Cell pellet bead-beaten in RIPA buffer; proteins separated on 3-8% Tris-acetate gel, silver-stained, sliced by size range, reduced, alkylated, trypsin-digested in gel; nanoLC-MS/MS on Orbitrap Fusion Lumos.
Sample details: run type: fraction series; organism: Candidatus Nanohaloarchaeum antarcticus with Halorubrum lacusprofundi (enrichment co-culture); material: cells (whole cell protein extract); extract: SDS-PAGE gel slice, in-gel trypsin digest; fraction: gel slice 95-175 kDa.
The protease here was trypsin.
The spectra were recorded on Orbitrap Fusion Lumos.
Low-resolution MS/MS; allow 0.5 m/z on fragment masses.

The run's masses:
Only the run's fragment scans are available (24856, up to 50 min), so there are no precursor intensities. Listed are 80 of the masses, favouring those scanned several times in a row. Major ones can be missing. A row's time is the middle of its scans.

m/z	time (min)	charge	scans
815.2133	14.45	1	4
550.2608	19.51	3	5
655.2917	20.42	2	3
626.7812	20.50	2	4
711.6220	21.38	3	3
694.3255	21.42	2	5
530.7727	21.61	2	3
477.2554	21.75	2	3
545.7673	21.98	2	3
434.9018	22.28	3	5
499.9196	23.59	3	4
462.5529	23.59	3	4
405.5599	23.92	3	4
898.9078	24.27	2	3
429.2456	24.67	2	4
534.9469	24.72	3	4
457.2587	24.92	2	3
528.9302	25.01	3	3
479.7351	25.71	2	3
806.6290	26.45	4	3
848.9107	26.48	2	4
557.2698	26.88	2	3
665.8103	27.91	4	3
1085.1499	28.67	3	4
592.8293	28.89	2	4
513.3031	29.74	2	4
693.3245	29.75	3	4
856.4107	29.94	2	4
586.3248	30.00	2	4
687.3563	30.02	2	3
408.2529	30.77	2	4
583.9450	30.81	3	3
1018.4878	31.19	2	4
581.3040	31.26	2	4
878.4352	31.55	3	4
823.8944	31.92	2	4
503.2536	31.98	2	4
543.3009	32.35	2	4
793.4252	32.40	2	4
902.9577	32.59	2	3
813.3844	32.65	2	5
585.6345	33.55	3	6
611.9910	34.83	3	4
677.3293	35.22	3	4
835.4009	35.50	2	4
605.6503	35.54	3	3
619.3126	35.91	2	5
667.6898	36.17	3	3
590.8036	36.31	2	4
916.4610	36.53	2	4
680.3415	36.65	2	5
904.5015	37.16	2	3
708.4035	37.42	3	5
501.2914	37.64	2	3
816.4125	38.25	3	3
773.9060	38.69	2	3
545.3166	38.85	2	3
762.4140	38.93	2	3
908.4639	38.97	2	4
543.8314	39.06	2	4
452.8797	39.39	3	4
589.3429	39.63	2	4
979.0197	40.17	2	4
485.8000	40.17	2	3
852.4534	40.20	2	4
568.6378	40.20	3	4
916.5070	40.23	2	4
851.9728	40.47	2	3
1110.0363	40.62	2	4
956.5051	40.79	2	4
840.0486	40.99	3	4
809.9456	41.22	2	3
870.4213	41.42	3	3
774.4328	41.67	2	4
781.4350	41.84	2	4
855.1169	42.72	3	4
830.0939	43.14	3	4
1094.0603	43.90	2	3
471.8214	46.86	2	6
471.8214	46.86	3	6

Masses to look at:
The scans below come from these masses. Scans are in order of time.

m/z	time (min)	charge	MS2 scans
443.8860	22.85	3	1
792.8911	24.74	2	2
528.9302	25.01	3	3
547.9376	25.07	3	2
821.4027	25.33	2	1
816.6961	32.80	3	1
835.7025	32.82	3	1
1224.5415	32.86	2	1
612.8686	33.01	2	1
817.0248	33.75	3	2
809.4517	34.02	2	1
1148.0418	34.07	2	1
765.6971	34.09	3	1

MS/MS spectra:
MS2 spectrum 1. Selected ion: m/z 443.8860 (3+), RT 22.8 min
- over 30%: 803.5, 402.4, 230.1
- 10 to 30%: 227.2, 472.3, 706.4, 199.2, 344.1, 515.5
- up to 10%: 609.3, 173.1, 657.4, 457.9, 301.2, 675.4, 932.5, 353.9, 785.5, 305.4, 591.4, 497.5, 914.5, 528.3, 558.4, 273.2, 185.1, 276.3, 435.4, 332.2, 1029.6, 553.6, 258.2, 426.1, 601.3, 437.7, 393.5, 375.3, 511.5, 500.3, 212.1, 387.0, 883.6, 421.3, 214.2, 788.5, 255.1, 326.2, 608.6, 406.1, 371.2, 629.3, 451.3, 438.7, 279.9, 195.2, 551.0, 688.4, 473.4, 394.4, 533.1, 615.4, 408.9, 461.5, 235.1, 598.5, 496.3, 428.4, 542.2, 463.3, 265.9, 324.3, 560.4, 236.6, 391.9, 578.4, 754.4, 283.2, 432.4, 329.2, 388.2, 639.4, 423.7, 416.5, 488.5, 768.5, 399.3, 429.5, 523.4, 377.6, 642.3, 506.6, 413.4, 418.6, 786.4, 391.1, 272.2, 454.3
What it could be: {"DGGAPEPPHPVEK": 0.99}
Fragment assignments: 173.1 [b2]; 230.1 [b3]; 258.2 [y2-H2O]; 273.2 [a4]; 276.3 [y2]; 301.2 [b4]; 305.4 [y5^2+]; 344.1 [y9^3+]; 353.9 [y6^2+]; 375.3 [y3]; 402.4 [y7^2+]; 457.9 [y8-H2O^2+]; 472.3 [y4]; 473.4 [y4 iso1]; 515.5 [y9^2+]; 591.4 [y5-H2O]; 609.3 [y5]; 706.4 [y6]; 785.5 [y7-H2O]; 786.4 [y7-H2O iso1]; 803.5 [y7]; 914.5 [y8-H2O]; 932.5 [y8]; 1029.6 [y9]

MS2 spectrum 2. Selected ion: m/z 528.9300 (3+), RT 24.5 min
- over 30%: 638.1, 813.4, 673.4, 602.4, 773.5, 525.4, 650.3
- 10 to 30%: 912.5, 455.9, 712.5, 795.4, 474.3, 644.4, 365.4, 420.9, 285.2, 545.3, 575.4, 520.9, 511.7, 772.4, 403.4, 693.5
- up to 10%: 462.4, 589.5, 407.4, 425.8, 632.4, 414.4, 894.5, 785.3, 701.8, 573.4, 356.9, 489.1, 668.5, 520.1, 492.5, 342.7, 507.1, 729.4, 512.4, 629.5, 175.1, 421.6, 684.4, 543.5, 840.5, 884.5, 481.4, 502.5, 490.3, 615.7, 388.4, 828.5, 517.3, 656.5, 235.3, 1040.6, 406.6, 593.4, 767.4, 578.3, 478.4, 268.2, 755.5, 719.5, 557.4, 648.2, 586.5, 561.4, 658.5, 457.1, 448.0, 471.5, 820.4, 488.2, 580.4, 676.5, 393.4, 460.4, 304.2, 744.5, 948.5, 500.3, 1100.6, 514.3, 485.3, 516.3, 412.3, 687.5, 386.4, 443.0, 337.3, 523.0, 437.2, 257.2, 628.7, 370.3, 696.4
What it could be: {"HPATADGYVAGAAVER": 0.99}
Fragment assignments: 175.1 [y1]; 304.2 [y2]; 403.4 [y3]; 407.4 [b8^2+ or b4]; 474.3 [y4]; 511.7 [b11-H2O^2+]; 520.9 [b11^2+]; 545.3 [y5]; 575.4 [b6-H2O]; 593.4 [b6]; 602.4 [y6]; 632.4 [b7-H2O or b14-H2O^2+]; 650.3 [b7]; 673.4 [y7]; 772.4 [y8]; 795.4 [b8-H2O]; 813.4 [b8]; 894.5 [b9-H2O]; 912.5 [b9]; 1040.6 [b11]

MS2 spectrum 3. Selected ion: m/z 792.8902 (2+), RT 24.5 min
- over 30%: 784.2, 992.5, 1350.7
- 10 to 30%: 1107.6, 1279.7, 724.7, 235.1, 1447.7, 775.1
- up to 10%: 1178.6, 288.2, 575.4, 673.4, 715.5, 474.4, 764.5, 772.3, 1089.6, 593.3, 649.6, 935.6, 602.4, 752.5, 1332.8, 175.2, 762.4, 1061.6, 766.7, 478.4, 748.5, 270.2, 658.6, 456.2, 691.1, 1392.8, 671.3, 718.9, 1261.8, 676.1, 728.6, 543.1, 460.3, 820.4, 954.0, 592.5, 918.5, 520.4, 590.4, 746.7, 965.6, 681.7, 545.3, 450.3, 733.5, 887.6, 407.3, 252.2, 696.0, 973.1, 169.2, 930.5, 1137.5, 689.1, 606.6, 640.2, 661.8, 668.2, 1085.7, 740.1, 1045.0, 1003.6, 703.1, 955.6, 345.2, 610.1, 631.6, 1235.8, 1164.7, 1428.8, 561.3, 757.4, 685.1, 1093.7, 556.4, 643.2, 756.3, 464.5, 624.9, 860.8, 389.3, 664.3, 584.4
Same neutral mass as scan 2, in a different charge state and at about the same time. Shared peaks include scan 2's b6, y1, y4, y6 and y7.
What it could be: {"HPATADGYVAGAAVER": 0.99}
Fragment assignments: 175.2 [y1]; 235.1 [b2]; 288.2 [b3-H2O]; 474.4 [y4]; 478.4 [b5]; 575.4 [b6-H2O]; 593.3 [b6]; 602.4 [y6]; 673.4 [y7]; 715.5 [y15-H2O^2+]; 724.7 [y15^2+]; 784.2 [prec-H2O^2+]; 935.6 [y9]; 992.5 [y10]; 1089.6 [y11-H2O]; 1107.6 [y11]; 1178.6 [y12]; 1279.7 [y13]; 1332.8 [y14-H2O]; 1350.7 [y14]; 1392.8 [b15-H2O]; 1447.7 [y15]

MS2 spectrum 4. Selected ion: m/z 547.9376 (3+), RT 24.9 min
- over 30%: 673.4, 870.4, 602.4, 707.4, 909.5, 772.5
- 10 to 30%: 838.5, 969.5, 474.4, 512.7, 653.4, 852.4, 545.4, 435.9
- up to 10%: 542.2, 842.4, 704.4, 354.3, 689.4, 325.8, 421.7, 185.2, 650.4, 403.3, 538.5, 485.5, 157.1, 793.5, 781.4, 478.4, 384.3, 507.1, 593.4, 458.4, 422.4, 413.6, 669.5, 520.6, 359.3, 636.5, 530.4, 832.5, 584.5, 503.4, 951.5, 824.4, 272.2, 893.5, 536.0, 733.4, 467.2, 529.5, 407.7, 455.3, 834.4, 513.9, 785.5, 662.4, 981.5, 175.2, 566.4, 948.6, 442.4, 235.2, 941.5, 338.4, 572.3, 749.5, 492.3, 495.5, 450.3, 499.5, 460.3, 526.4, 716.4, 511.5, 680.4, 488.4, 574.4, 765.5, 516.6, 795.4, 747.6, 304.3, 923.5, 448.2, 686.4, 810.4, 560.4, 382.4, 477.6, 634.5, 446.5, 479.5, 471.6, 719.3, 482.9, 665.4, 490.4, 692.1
Compared with scan 2, the neutral mass is about 57.02 Da heavier. The peaks in common include that scan's y1, y2, y3, y4, y5, y6, y7 and y8. Shifted by that mass: that scan's b6 to 650.4, b7 to 707.4, b8 to 870.4, b9 to 969.5.
What it could be: {"HPATAD(+57.02)GYVAGAAVER": 0.85}
Fragment assignments: 175.2 [y1]; 235.2 [b2]; 304.3 [y2]; 325.8 [b6^2+]; 354.3 [b7^2+]; 403.3 [y3]; 435.9 [b8^2+]; 474.4 [y4]; 478.4 [b5]; 479.5 [b5 iso1]; 542.2 [prec-H2O^3+]; 545.4 [y5]; 602.4 [y6]; 650.4 [b6]; 673.4 [y7]; 689.4 [b7-H2O]; 704.4 [y14^2+]; 707.4 [b7]; 772.5 [y8]; 842.4 [a8]; 852.4 [b8-H2O]; 870.4 [b8]; 969.5 [b9]

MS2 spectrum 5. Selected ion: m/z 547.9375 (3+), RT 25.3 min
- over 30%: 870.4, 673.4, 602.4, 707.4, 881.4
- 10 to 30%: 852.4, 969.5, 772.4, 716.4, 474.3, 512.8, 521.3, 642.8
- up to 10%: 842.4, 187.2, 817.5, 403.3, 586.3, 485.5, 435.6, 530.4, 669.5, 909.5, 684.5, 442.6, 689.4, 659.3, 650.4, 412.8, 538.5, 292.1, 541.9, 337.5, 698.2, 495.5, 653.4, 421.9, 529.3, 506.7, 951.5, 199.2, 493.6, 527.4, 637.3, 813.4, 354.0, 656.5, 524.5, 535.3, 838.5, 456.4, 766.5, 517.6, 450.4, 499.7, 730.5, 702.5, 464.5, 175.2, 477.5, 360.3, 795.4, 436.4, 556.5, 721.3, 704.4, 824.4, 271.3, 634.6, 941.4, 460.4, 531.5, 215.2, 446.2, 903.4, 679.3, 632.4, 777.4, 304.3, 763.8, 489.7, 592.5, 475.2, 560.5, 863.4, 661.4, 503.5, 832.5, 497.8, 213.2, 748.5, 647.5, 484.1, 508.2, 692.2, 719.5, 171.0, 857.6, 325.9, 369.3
What it could be: {"H(+57.02)PATADGYVAGAAVER": 0.50, "(+57.02)-HPATADGYVAGAAVER": 0.20}
The fragments leave the site open.
Fragment assignments under the best match: 175.2 [y1]; 292.1 [b2]; 304.3 [y2]; 403.3 [y3]; 474.3 [y4]; 475.2 [y4 iso1]; 535.3 [b5]; 602.4 [y6]; 650.4 [b6]; 673.4 [y7]; 689.4 [b7-H2O]; 707.4 [b7]; 772.4 [y8]; 842.4 [a8]; 852.4 [b8-H2O]; 870.4 [b8]; 969.5 [b9]

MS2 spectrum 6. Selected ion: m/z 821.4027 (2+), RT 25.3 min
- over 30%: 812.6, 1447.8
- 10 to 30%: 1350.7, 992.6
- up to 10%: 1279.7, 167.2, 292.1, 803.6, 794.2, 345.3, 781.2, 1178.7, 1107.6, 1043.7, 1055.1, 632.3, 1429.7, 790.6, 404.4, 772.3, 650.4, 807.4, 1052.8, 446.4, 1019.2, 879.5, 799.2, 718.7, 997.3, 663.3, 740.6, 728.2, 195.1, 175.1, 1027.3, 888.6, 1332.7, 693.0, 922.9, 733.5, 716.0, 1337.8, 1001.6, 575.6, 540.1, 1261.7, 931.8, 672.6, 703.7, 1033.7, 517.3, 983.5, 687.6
Compared with scan 3, the neutral mass is about 57.02 Da heavier. The peaks in common include scan 3's y1, y10, y11, y12, y13, y14 and y15. Shifted by that mass: that scan's b2 to 292.1.
What it could be: {"H(+57.02)PATADGYVAGAAVER": 0.55, "(+57.02)-HPATADGYVAGAAVER": 0.35}
The fragments leave the site open.
Fragment assignments under the best match: 167.2 [a1]; 175.1 [y1]; 292.1 [b2]; 345.3 [b3-H2O]; 632.3 [b6-H2O]; 812.6 [prec-H2O^2+]; 992.6 [y10]; 1107.6 [y11]; 1178.7 [y12]; 1279.7 [y13]; 1350.7 [y14]; 1429.7 [y15-H2O]; 1447.8 [y15]

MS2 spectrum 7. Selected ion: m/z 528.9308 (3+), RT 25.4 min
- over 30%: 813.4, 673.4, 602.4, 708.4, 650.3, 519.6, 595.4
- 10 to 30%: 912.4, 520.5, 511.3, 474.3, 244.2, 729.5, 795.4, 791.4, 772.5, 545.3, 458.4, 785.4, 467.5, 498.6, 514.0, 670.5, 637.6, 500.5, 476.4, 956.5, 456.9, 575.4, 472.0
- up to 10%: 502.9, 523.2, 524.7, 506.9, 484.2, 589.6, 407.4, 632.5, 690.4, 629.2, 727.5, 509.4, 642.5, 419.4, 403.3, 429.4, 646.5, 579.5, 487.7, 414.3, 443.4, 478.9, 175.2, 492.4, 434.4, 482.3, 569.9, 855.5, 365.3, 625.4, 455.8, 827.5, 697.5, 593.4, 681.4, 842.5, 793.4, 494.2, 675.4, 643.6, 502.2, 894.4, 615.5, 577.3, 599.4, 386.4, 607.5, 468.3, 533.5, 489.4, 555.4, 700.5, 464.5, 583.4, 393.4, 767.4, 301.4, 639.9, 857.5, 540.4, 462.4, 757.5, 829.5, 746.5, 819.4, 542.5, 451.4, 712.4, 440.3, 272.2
Same precursor as scan 2. Shared peaks include that scan's b9, y1, y3, y4, y5, y6, y7 and y8.
What it could be: {"HPATADGYVAGAAVER": 0.99}
Fragment assignments: 175.2 [y1]; 403.3 [y3]; 407.4 [b8^2+]; 456.9 [b9^2+]; 474.3 [y4]; 523.2 [prec-H2O^3+]; 545.3 [y5]; 575.4 [b6-H2O]; 593.4 [b6]; 602.4 [y6]; 632.5 [b14-H2O^2+]; 650.3 [b7]; 673.4 [y7]; 772.5 [y8]; 795.4 [b8-H2O]; 813.4 [b8]; 894.4 [b9-H2O]; 912.4 [b9]

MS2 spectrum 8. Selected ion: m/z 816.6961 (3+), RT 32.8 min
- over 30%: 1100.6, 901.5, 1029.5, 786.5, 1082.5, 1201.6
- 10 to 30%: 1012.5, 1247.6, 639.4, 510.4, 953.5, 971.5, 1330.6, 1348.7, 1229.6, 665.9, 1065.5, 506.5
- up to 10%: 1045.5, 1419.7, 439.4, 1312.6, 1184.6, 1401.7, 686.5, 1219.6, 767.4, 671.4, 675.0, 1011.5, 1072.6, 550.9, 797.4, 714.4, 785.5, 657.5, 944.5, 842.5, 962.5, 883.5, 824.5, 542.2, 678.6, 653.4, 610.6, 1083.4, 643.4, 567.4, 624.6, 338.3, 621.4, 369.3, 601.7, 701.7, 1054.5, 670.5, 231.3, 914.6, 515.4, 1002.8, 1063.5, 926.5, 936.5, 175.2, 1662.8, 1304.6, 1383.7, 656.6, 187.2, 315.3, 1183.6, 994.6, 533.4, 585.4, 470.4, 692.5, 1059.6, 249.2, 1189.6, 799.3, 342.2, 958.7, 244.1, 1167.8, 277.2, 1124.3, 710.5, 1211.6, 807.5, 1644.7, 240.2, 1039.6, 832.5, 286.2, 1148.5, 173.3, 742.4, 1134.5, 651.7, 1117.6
What it could be: {"EGVTFHNGEEFTAQDFEATYR": 0.99}
Fragment assignments: 175.2 [y1]; 187.2 [b2]; 286.2 [b3]; 338.3 [y2]; 369.3 [b4-H2O]; 439.4 [y3]; 510.4 [y4]; 621.4 [y5-H2O]; 639.4 [y5]; 643.4 [a6]; 653.4 [b6-H2O]; 665.9 [b12-H2O^2+ or y11-H2O^2+]; 671.4 [b6]; 710.5 [b13^2+]; 767.4 [b7-H2O]; 785.5 [b7]; 786.5 [y6]; 824.5 [b8-H2O]; 842.5 [b8]; 883.5 [y7-H2O]; 901.5 [y7]; 953.5 [b9-H2O]; 971.5 [b9]; 1011.5 [y8-H2O]; 1012.5 [y8-NH3]; 1029.5 [y8]; 1100.6 [y9 or b10]; 1183.6 [y10-H2O]; 1184.6 [y10-NH3]; 1201.6 [y10]; 1229.6 [b11-H2O]; 1247.6 [b11]; 1330.6 [b12-H2O]; 1348.7 [y11 or b12]; 1401.7 [b13-H2O]; 1419.7 [b13]; 1644.7 [b15-H2O]; 1662.8 [b15]

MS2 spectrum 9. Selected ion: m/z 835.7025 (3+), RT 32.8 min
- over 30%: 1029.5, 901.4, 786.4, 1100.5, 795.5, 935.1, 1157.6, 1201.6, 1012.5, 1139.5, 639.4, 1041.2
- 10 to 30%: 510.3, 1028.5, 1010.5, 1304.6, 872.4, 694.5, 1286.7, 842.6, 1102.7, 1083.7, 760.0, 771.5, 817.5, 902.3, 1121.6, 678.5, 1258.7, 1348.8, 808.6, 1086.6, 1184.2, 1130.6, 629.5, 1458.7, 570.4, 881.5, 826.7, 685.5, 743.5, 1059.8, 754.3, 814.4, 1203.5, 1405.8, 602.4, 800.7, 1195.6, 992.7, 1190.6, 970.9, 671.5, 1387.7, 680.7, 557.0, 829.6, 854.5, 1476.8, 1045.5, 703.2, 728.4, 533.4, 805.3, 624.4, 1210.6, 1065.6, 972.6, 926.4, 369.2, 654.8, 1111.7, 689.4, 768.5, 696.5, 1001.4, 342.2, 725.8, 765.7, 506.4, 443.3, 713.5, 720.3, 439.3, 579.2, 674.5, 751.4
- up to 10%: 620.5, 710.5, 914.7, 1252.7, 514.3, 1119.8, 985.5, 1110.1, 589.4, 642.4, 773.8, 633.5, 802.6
Relative to scan 8, this peptide measures about 57.02 Da heavier. Shared peaks include scan 8's y3, y4, y5, y6, y7, y8 and y10. Shifted by that mass: scan 8's b6 to 728.4, b9 to 1028.5, b11 to 1304.6.
What it could be: {"EGVTFH(+57.02)NGEEFTAQDFEATYR": 0.70}
Fragment assignments: 369.2 [b4-H2O]; 439.3 [y3]; 510.3 [y4]; 639.4 [y5]; 728.4 [b6]; 786.4 [y6]; 814.4 [a7]; 881.5 [b8-H2O]; 901.4 [y7]; 902.3 [y7 iso1]; 1010.5 [b9-H2O]; 1012.5 [y8-NH3]; 1028.5 [b9]; 1029.5 [y8]; 1100.5 [y9]; 1139.5 [b10-H2O]; 1157.6 [b10]; 1201.6 [y10]; 1304.6 [b11]; 1348.8 [y11]; 1387.7 [b12-H2O]; 1458.7 [b13-H2O]

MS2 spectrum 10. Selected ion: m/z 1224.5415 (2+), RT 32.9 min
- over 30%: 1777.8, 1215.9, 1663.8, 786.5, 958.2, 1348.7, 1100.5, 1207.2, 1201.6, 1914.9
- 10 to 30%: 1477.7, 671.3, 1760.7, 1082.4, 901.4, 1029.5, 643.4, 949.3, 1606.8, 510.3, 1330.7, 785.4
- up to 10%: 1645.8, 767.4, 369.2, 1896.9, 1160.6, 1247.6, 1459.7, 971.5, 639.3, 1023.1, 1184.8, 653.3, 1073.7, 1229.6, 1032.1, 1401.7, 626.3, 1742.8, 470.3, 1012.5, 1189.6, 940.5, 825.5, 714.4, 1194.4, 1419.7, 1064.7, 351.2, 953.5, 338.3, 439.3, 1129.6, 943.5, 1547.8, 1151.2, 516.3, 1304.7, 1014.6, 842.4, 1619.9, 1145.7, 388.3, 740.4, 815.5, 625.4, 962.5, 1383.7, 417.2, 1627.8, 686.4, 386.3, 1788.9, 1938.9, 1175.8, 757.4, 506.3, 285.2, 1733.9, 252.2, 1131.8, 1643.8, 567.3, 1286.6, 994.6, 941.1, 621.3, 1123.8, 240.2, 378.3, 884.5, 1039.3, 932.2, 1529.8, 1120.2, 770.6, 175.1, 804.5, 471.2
The same neutral mass as scan 8, at another charge and at about the same time. Recurring here: that scan's y2, y3, y4, y5, y6, y7, y8 and y10.
What it could be: {"EGVTFHNGEEFTAQDFEATYR": 0.99}
Fragment assignments: 175.1 [y1]; 338.3 [y2]; 369.2 [b4-H2O]; 439.3 [y3]; 506.3 [a5]; 510.3 [y4]; 516.3 [b5-H2O]; 621.3 [y5-H2O]; 639.3 [y5]; 643.4 [a6]; 653.3 [b6-H2O]; 671.3 [b6]; 757.4 [a7]; 767.4 [b7-H2O]; 785.4 [b7]; 786.5 [y6]; 825.5 [b8-NH3]; 842.4 [b8]; 884.5 [y7-NH3]; 901.4 [y7]; 943.5 [a9]; 953.5 [b9-H2O]; 958.2 [y16^2+]; 971.5 [b9]; 1012.5 [y8-NH3]; 1029.5 [y8]; 1082.4 [y18^2+ or b10-H2O]; 1100.5 [y9 or b10]; 1201.6 [y10]; 1215.9 [prec-H2O^2+]; 1229.6 [b11-H2O]; 1247.6 [b11]; 1330.7 [y11-H2O or b12-H2O]; 1348.7 [y11]; 1401.7 [b13-H2O]; 1419.7 [b13]; 1459.7 [y12-H2O]; 1477.7 [y12]; 1529.8 [b14-H2O]; 1547.8 [b14]; 1606.8 [y13]; 1645.8 [b15-NH3 or y14-H2O]; 1663.8 [y14]; 1760.7 [y15-NH3]; 1777.8 [y15]; 1896.9 [y16-H2O]; 1914.9 [y16]; 1938.9 [b17]

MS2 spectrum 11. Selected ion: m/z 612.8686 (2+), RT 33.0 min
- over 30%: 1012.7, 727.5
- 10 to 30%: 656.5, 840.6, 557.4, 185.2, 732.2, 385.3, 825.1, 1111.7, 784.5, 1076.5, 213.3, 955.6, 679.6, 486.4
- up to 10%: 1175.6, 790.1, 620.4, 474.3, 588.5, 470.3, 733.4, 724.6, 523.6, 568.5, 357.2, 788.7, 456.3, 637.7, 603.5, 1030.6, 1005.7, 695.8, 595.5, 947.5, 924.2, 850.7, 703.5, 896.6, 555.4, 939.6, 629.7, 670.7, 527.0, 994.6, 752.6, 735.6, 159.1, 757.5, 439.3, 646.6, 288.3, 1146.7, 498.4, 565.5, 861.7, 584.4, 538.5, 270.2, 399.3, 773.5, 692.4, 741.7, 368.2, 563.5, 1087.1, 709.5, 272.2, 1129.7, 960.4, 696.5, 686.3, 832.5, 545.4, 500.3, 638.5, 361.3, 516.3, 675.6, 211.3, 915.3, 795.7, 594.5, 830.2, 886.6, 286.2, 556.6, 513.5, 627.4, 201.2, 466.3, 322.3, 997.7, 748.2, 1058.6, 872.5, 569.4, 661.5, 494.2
What it could be: {"IVGDIAVATPLR": 0.99}
Fragment assignments: 185.2 [a2]; 213.3 [b2]; 288.3 [y2]; 357.2 [a4]; 385.3 [b4 or y3]; 470.3 [a5]; 486.4 [y4]; 498.4 [b5]; 557.4 [y5]; 656.5 [y6]; 709.5 [y7-H2O]; 727.5 [y7]; 840.6 [y8 or b9]; 955.6 [y9]; 1012.7 [y10]; 1111.7 [y11]

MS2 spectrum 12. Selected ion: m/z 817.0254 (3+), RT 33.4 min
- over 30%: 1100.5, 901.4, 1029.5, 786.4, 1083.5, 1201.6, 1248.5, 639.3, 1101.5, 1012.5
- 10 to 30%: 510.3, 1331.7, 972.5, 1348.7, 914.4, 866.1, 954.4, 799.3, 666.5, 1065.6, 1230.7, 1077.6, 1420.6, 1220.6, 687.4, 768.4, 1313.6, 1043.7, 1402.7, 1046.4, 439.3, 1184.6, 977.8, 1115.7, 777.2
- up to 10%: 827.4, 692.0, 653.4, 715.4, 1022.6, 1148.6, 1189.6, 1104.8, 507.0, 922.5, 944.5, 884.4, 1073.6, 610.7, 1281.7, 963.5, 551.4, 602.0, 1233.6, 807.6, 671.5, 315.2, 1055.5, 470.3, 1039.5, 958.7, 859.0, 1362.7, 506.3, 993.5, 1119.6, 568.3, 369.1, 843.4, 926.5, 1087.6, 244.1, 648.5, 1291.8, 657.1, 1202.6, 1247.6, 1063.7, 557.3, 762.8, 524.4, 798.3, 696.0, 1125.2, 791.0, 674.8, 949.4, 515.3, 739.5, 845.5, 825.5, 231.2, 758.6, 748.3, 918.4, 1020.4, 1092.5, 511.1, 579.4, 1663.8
Compared with scan 10, the neutral mass is about 0.99 Da heavier. The peaks in common include that scan's y4, y5, y6, y7, y8, y10, y11 and y16^2+.
What it could be: {"EGVTFHN(+0.98)GEEFTAQDFEATYR": 0.95}
Fragment assignments: 439.3 [y3]; 510.3 [y4]; 511.1 [y4 iso1]; 515.3 [y8^2+]; 551.4 [b10^2+]; 639.3 [y5]; 653.4 [b6-H2O]; 671.5 [b6]; 674.8 [y11^2+]; 739.5 [y12^2+]; 768.4 [b7-H2O or y6-H2O]; 786.4 [y6]; 843.4 [b8]; 884.4 [y7-NH3]; 901.4 [y7]; 954.4 [b9-H2O]; 958.7 [y16^2+]; 972.5 [b9]; 1012.5 [y8-NH3]; 1029.5 [y8]; 1073.6 [y18-H2O^2+]; 1083.5 [y9-NH3 or b10-H2O]; 1100.5 [y9]; 1201.6 [y10]; 1202.6 [y10 iso1]; 1248.5 [b11]; 1348.7 [y11]; 1420.6 [b13]

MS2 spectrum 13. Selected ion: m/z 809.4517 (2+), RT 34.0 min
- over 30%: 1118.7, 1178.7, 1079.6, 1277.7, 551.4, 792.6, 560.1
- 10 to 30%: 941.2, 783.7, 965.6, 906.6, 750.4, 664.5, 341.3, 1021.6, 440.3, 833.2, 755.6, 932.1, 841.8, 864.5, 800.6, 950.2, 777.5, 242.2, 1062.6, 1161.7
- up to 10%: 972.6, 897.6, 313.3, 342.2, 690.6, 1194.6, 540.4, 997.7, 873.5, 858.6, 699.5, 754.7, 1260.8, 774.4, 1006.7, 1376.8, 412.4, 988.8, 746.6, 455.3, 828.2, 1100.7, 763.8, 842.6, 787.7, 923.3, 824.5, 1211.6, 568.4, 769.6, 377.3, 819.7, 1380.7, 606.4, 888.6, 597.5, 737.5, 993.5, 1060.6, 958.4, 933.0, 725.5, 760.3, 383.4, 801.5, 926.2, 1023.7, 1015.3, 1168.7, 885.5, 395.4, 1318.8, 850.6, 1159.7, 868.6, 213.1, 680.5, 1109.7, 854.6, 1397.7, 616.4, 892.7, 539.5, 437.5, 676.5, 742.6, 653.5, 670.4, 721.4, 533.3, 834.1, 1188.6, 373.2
What it could be: {"AGLVVVNTNPLYTTR": 0.99}
Fragment assignments: 242.2 [b3]; 313.3 [a4]; 341.3 [b4]; 377.3 [y3]; 412.4 [a5]; 440.3 [b5]; 539.5 [b6]; 737.5 [b8-NH3]; 750.4 [y6]; 800.6 [prec-H2O^2+]; 850.6 [b9-H2O]; 864.5 [y7]; 868.6 [b9]; 965.6 [y8 or b10]; 1060.6 [b11-H2O]; 1062.6 [y9-NH3]; 1079.6 [y9]; 1161.7 [y10-NH3]; 1178.7 [y10]; 1260.8 [y11-NH3]; 1277.7 [y11]; 1376.8 [y12]

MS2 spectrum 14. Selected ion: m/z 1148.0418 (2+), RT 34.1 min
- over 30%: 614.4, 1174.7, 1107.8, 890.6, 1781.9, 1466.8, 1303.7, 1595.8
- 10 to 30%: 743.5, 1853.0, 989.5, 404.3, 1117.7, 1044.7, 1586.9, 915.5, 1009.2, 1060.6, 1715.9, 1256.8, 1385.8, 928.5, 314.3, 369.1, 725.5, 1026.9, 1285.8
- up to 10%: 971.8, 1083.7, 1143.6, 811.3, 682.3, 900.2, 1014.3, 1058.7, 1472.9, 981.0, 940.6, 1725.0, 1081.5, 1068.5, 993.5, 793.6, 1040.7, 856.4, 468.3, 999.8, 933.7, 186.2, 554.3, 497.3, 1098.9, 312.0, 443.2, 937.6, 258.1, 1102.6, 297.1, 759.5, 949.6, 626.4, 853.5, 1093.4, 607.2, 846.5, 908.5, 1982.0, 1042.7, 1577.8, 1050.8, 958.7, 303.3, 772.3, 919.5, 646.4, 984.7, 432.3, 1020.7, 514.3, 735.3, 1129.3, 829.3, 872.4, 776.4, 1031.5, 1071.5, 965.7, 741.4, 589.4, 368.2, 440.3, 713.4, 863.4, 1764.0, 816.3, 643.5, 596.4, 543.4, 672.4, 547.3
What it could be: {"GQQEAGEEYEGGAVFEPITGVK": 0.99}
Fragment assignments: 186.2 [b2]; 297.1 [b3-NH3]; 303.3 [y3]; 314.3 [b3]; 404.3 [y4]; 443.2 [b4]; 497.3 [b5-NH3]; 514.3 [b5]; 543.4 [a6]; 554.3 [b6-NH3]; 596.4 [y6-H2O]; 614.4 [y6]; 672.4 [a7]; 682.3 [b7-H2O]; 743.5 [y7]; 811.3 [b8-H2O]; 829.3 [b8]; 872.4 [y8-H2O]; 890.6 [y8]; 989.5 [y9]; 1042.7 [y10-H2O]; 1060.6 [y10]; 1093.4 [a10]; 1117.7 [y11]; 1174.7 [y12]; 1285.8 [y13-H2O]; 1303.7 [y13]; 1466.8 [y14]; 1577.8 [y15-H2O]; 1595.8 [y15]; 1725.0 [y16]; 1764.0 [y17-H2O]; 1781.9 [y17]; 1853.0 [y18]; 1982.0 [y19]

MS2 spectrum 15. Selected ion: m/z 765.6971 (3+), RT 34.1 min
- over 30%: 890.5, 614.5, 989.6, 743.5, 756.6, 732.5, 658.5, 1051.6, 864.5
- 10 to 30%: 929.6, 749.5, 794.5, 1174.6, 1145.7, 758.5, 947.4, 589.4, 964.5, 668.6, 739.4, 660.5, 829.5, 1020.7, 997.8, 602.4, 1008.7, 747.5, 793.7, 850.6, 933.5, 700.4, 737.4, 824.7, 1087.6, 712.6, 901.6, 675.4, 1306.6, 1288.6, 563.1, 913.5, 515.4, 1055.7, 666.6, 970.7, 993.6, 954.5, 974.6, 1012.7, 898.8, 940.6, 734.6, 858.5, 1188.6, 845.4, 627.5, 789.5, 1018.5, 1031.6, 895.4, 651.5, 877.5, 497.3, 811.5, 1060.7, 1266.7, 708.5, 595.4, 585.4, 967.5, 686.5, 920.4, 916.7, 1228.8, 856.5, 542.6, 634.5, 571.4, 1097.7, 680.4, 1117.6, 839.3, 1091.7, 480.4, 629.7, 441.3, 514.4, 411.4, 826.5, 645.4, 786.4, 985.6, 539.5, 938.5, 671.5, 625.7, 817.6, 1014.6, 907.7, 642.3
The same neutral mass as scan 14, at another charge and at about the same time. Shared peaks include scan 14's b8, y6, y7, y8, y9, y10, y11 and y12.
What it could be: {"GQQEAGEEYEGGAVFEPITGVK": 0.99}
Fragment assignments: 571.4 [b6]; 614.5 [y6]; 700.4 [b7]; 743.5 [y7]; 829.5 [b8]; 890.5 [y8]; 989.6 [y9]; 1055.7 [y20^2+]; 1060.7 [y10]; 1117.6 [y11]; 1174.6 [y12]; 1306.6 [b13]

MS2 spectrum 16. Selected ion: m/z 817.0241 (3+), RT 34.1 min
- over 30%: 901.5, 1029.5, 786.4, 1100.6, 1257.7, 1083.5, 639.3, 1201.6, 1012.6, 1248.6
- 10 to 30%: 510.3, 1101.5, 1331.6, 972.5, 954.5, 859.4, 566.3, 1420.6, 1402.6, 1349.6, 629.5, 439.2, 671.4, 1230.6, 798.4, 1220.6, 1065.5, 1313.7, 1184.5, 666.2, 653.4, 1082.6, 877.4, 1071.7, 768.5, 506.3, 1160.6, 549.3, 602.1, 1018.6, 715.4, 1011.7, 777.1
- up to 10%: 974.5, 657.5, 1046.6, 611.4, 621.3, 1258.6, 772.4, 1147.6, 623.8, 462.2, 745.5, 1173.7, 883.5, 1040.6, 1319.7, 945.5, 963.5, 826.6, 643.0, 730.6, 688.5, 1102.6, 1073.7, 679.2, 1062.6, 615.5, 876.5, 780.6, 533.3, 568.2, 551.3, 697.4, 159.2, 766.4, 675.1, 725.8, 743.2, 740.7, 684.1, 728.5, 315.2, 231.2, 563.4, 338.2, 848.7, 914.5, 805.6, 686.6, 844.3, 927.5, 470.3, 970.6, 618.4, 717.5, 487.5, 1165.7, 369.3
Same precursor as scan 12. The peaks in common include that scan's y3, y4, y5, y7, y8, y9, y10 and y11^2+.
What it could be: {"EGVTFHN(+0.98)GEEFTAQDFEATYR": 0.95}
Fragment assignments: 159.2 [a2]; 338.2 [y2]; 369.3 [b4-H2O]; 439.2 [y3]; 506.3 [a5]; 510.3 [y4]; 621.3 [y5-H2O]; 639.3 [y5]; 653.4 [b6-H2O]; 671.4 [b6]; 675.1 [y11^2+]; 786.4 [y6 or b7]; 883.5 [y7-H2O]; 901.5 [y7]; 954.5 [b9-H2O]; 970.6 [b17^2+]; 972.5 [b9]; 1029.5 [y8]; 1082.6 [y18^2+ or y9-H2O]; 1083.5 [b10-H2O or y9-NH3]; 1100.6 [y9]; 1160.6 [y20^2+]; 1184.5 [y10-NH3]; 1201.6 [y10]; 1230.6 [b11-H2O]; 1248.6 [b11]; 1331.6 [b12-H2O or y11-NH3]; 1349.6 [b12]; 1402.6 [b13-H2O]; 1420.6 [b13]

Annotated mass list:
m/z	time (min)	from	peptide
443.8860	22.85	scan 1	DGGAPEPPHPVEK
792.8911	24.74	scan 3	HPATADGYVAGAAVER
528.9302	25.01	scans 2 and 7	HPATADGYVAGAAVER
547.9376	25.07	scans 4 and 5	HPATAD(+57.02)GYVAGAAVER
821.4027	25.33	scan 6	H(+57.02)PATADGYVAGAAVER (site uncertain)
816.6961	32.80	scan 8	EGVTFHNGEEFTAQDFEATYR
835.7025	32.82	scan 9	EGVTFH(+57.02)NGEEFTAQDFEATYR (uncertain)
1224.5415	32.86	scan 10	EGVTFHNGEEFTAQDFEATYR
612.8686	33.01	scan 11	IVGDIAVATPLR
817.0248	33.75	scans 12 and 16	EGVTFHN(+0.98)GEEFTAQDFEATYR
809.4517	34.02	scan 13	AGLVVVNTNPLYTTR
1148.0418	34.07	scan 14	GQQEAGEEYEGGAVFEPITGVK
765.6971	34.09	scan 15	GQQEAGEEYEGGAVFEPITGVK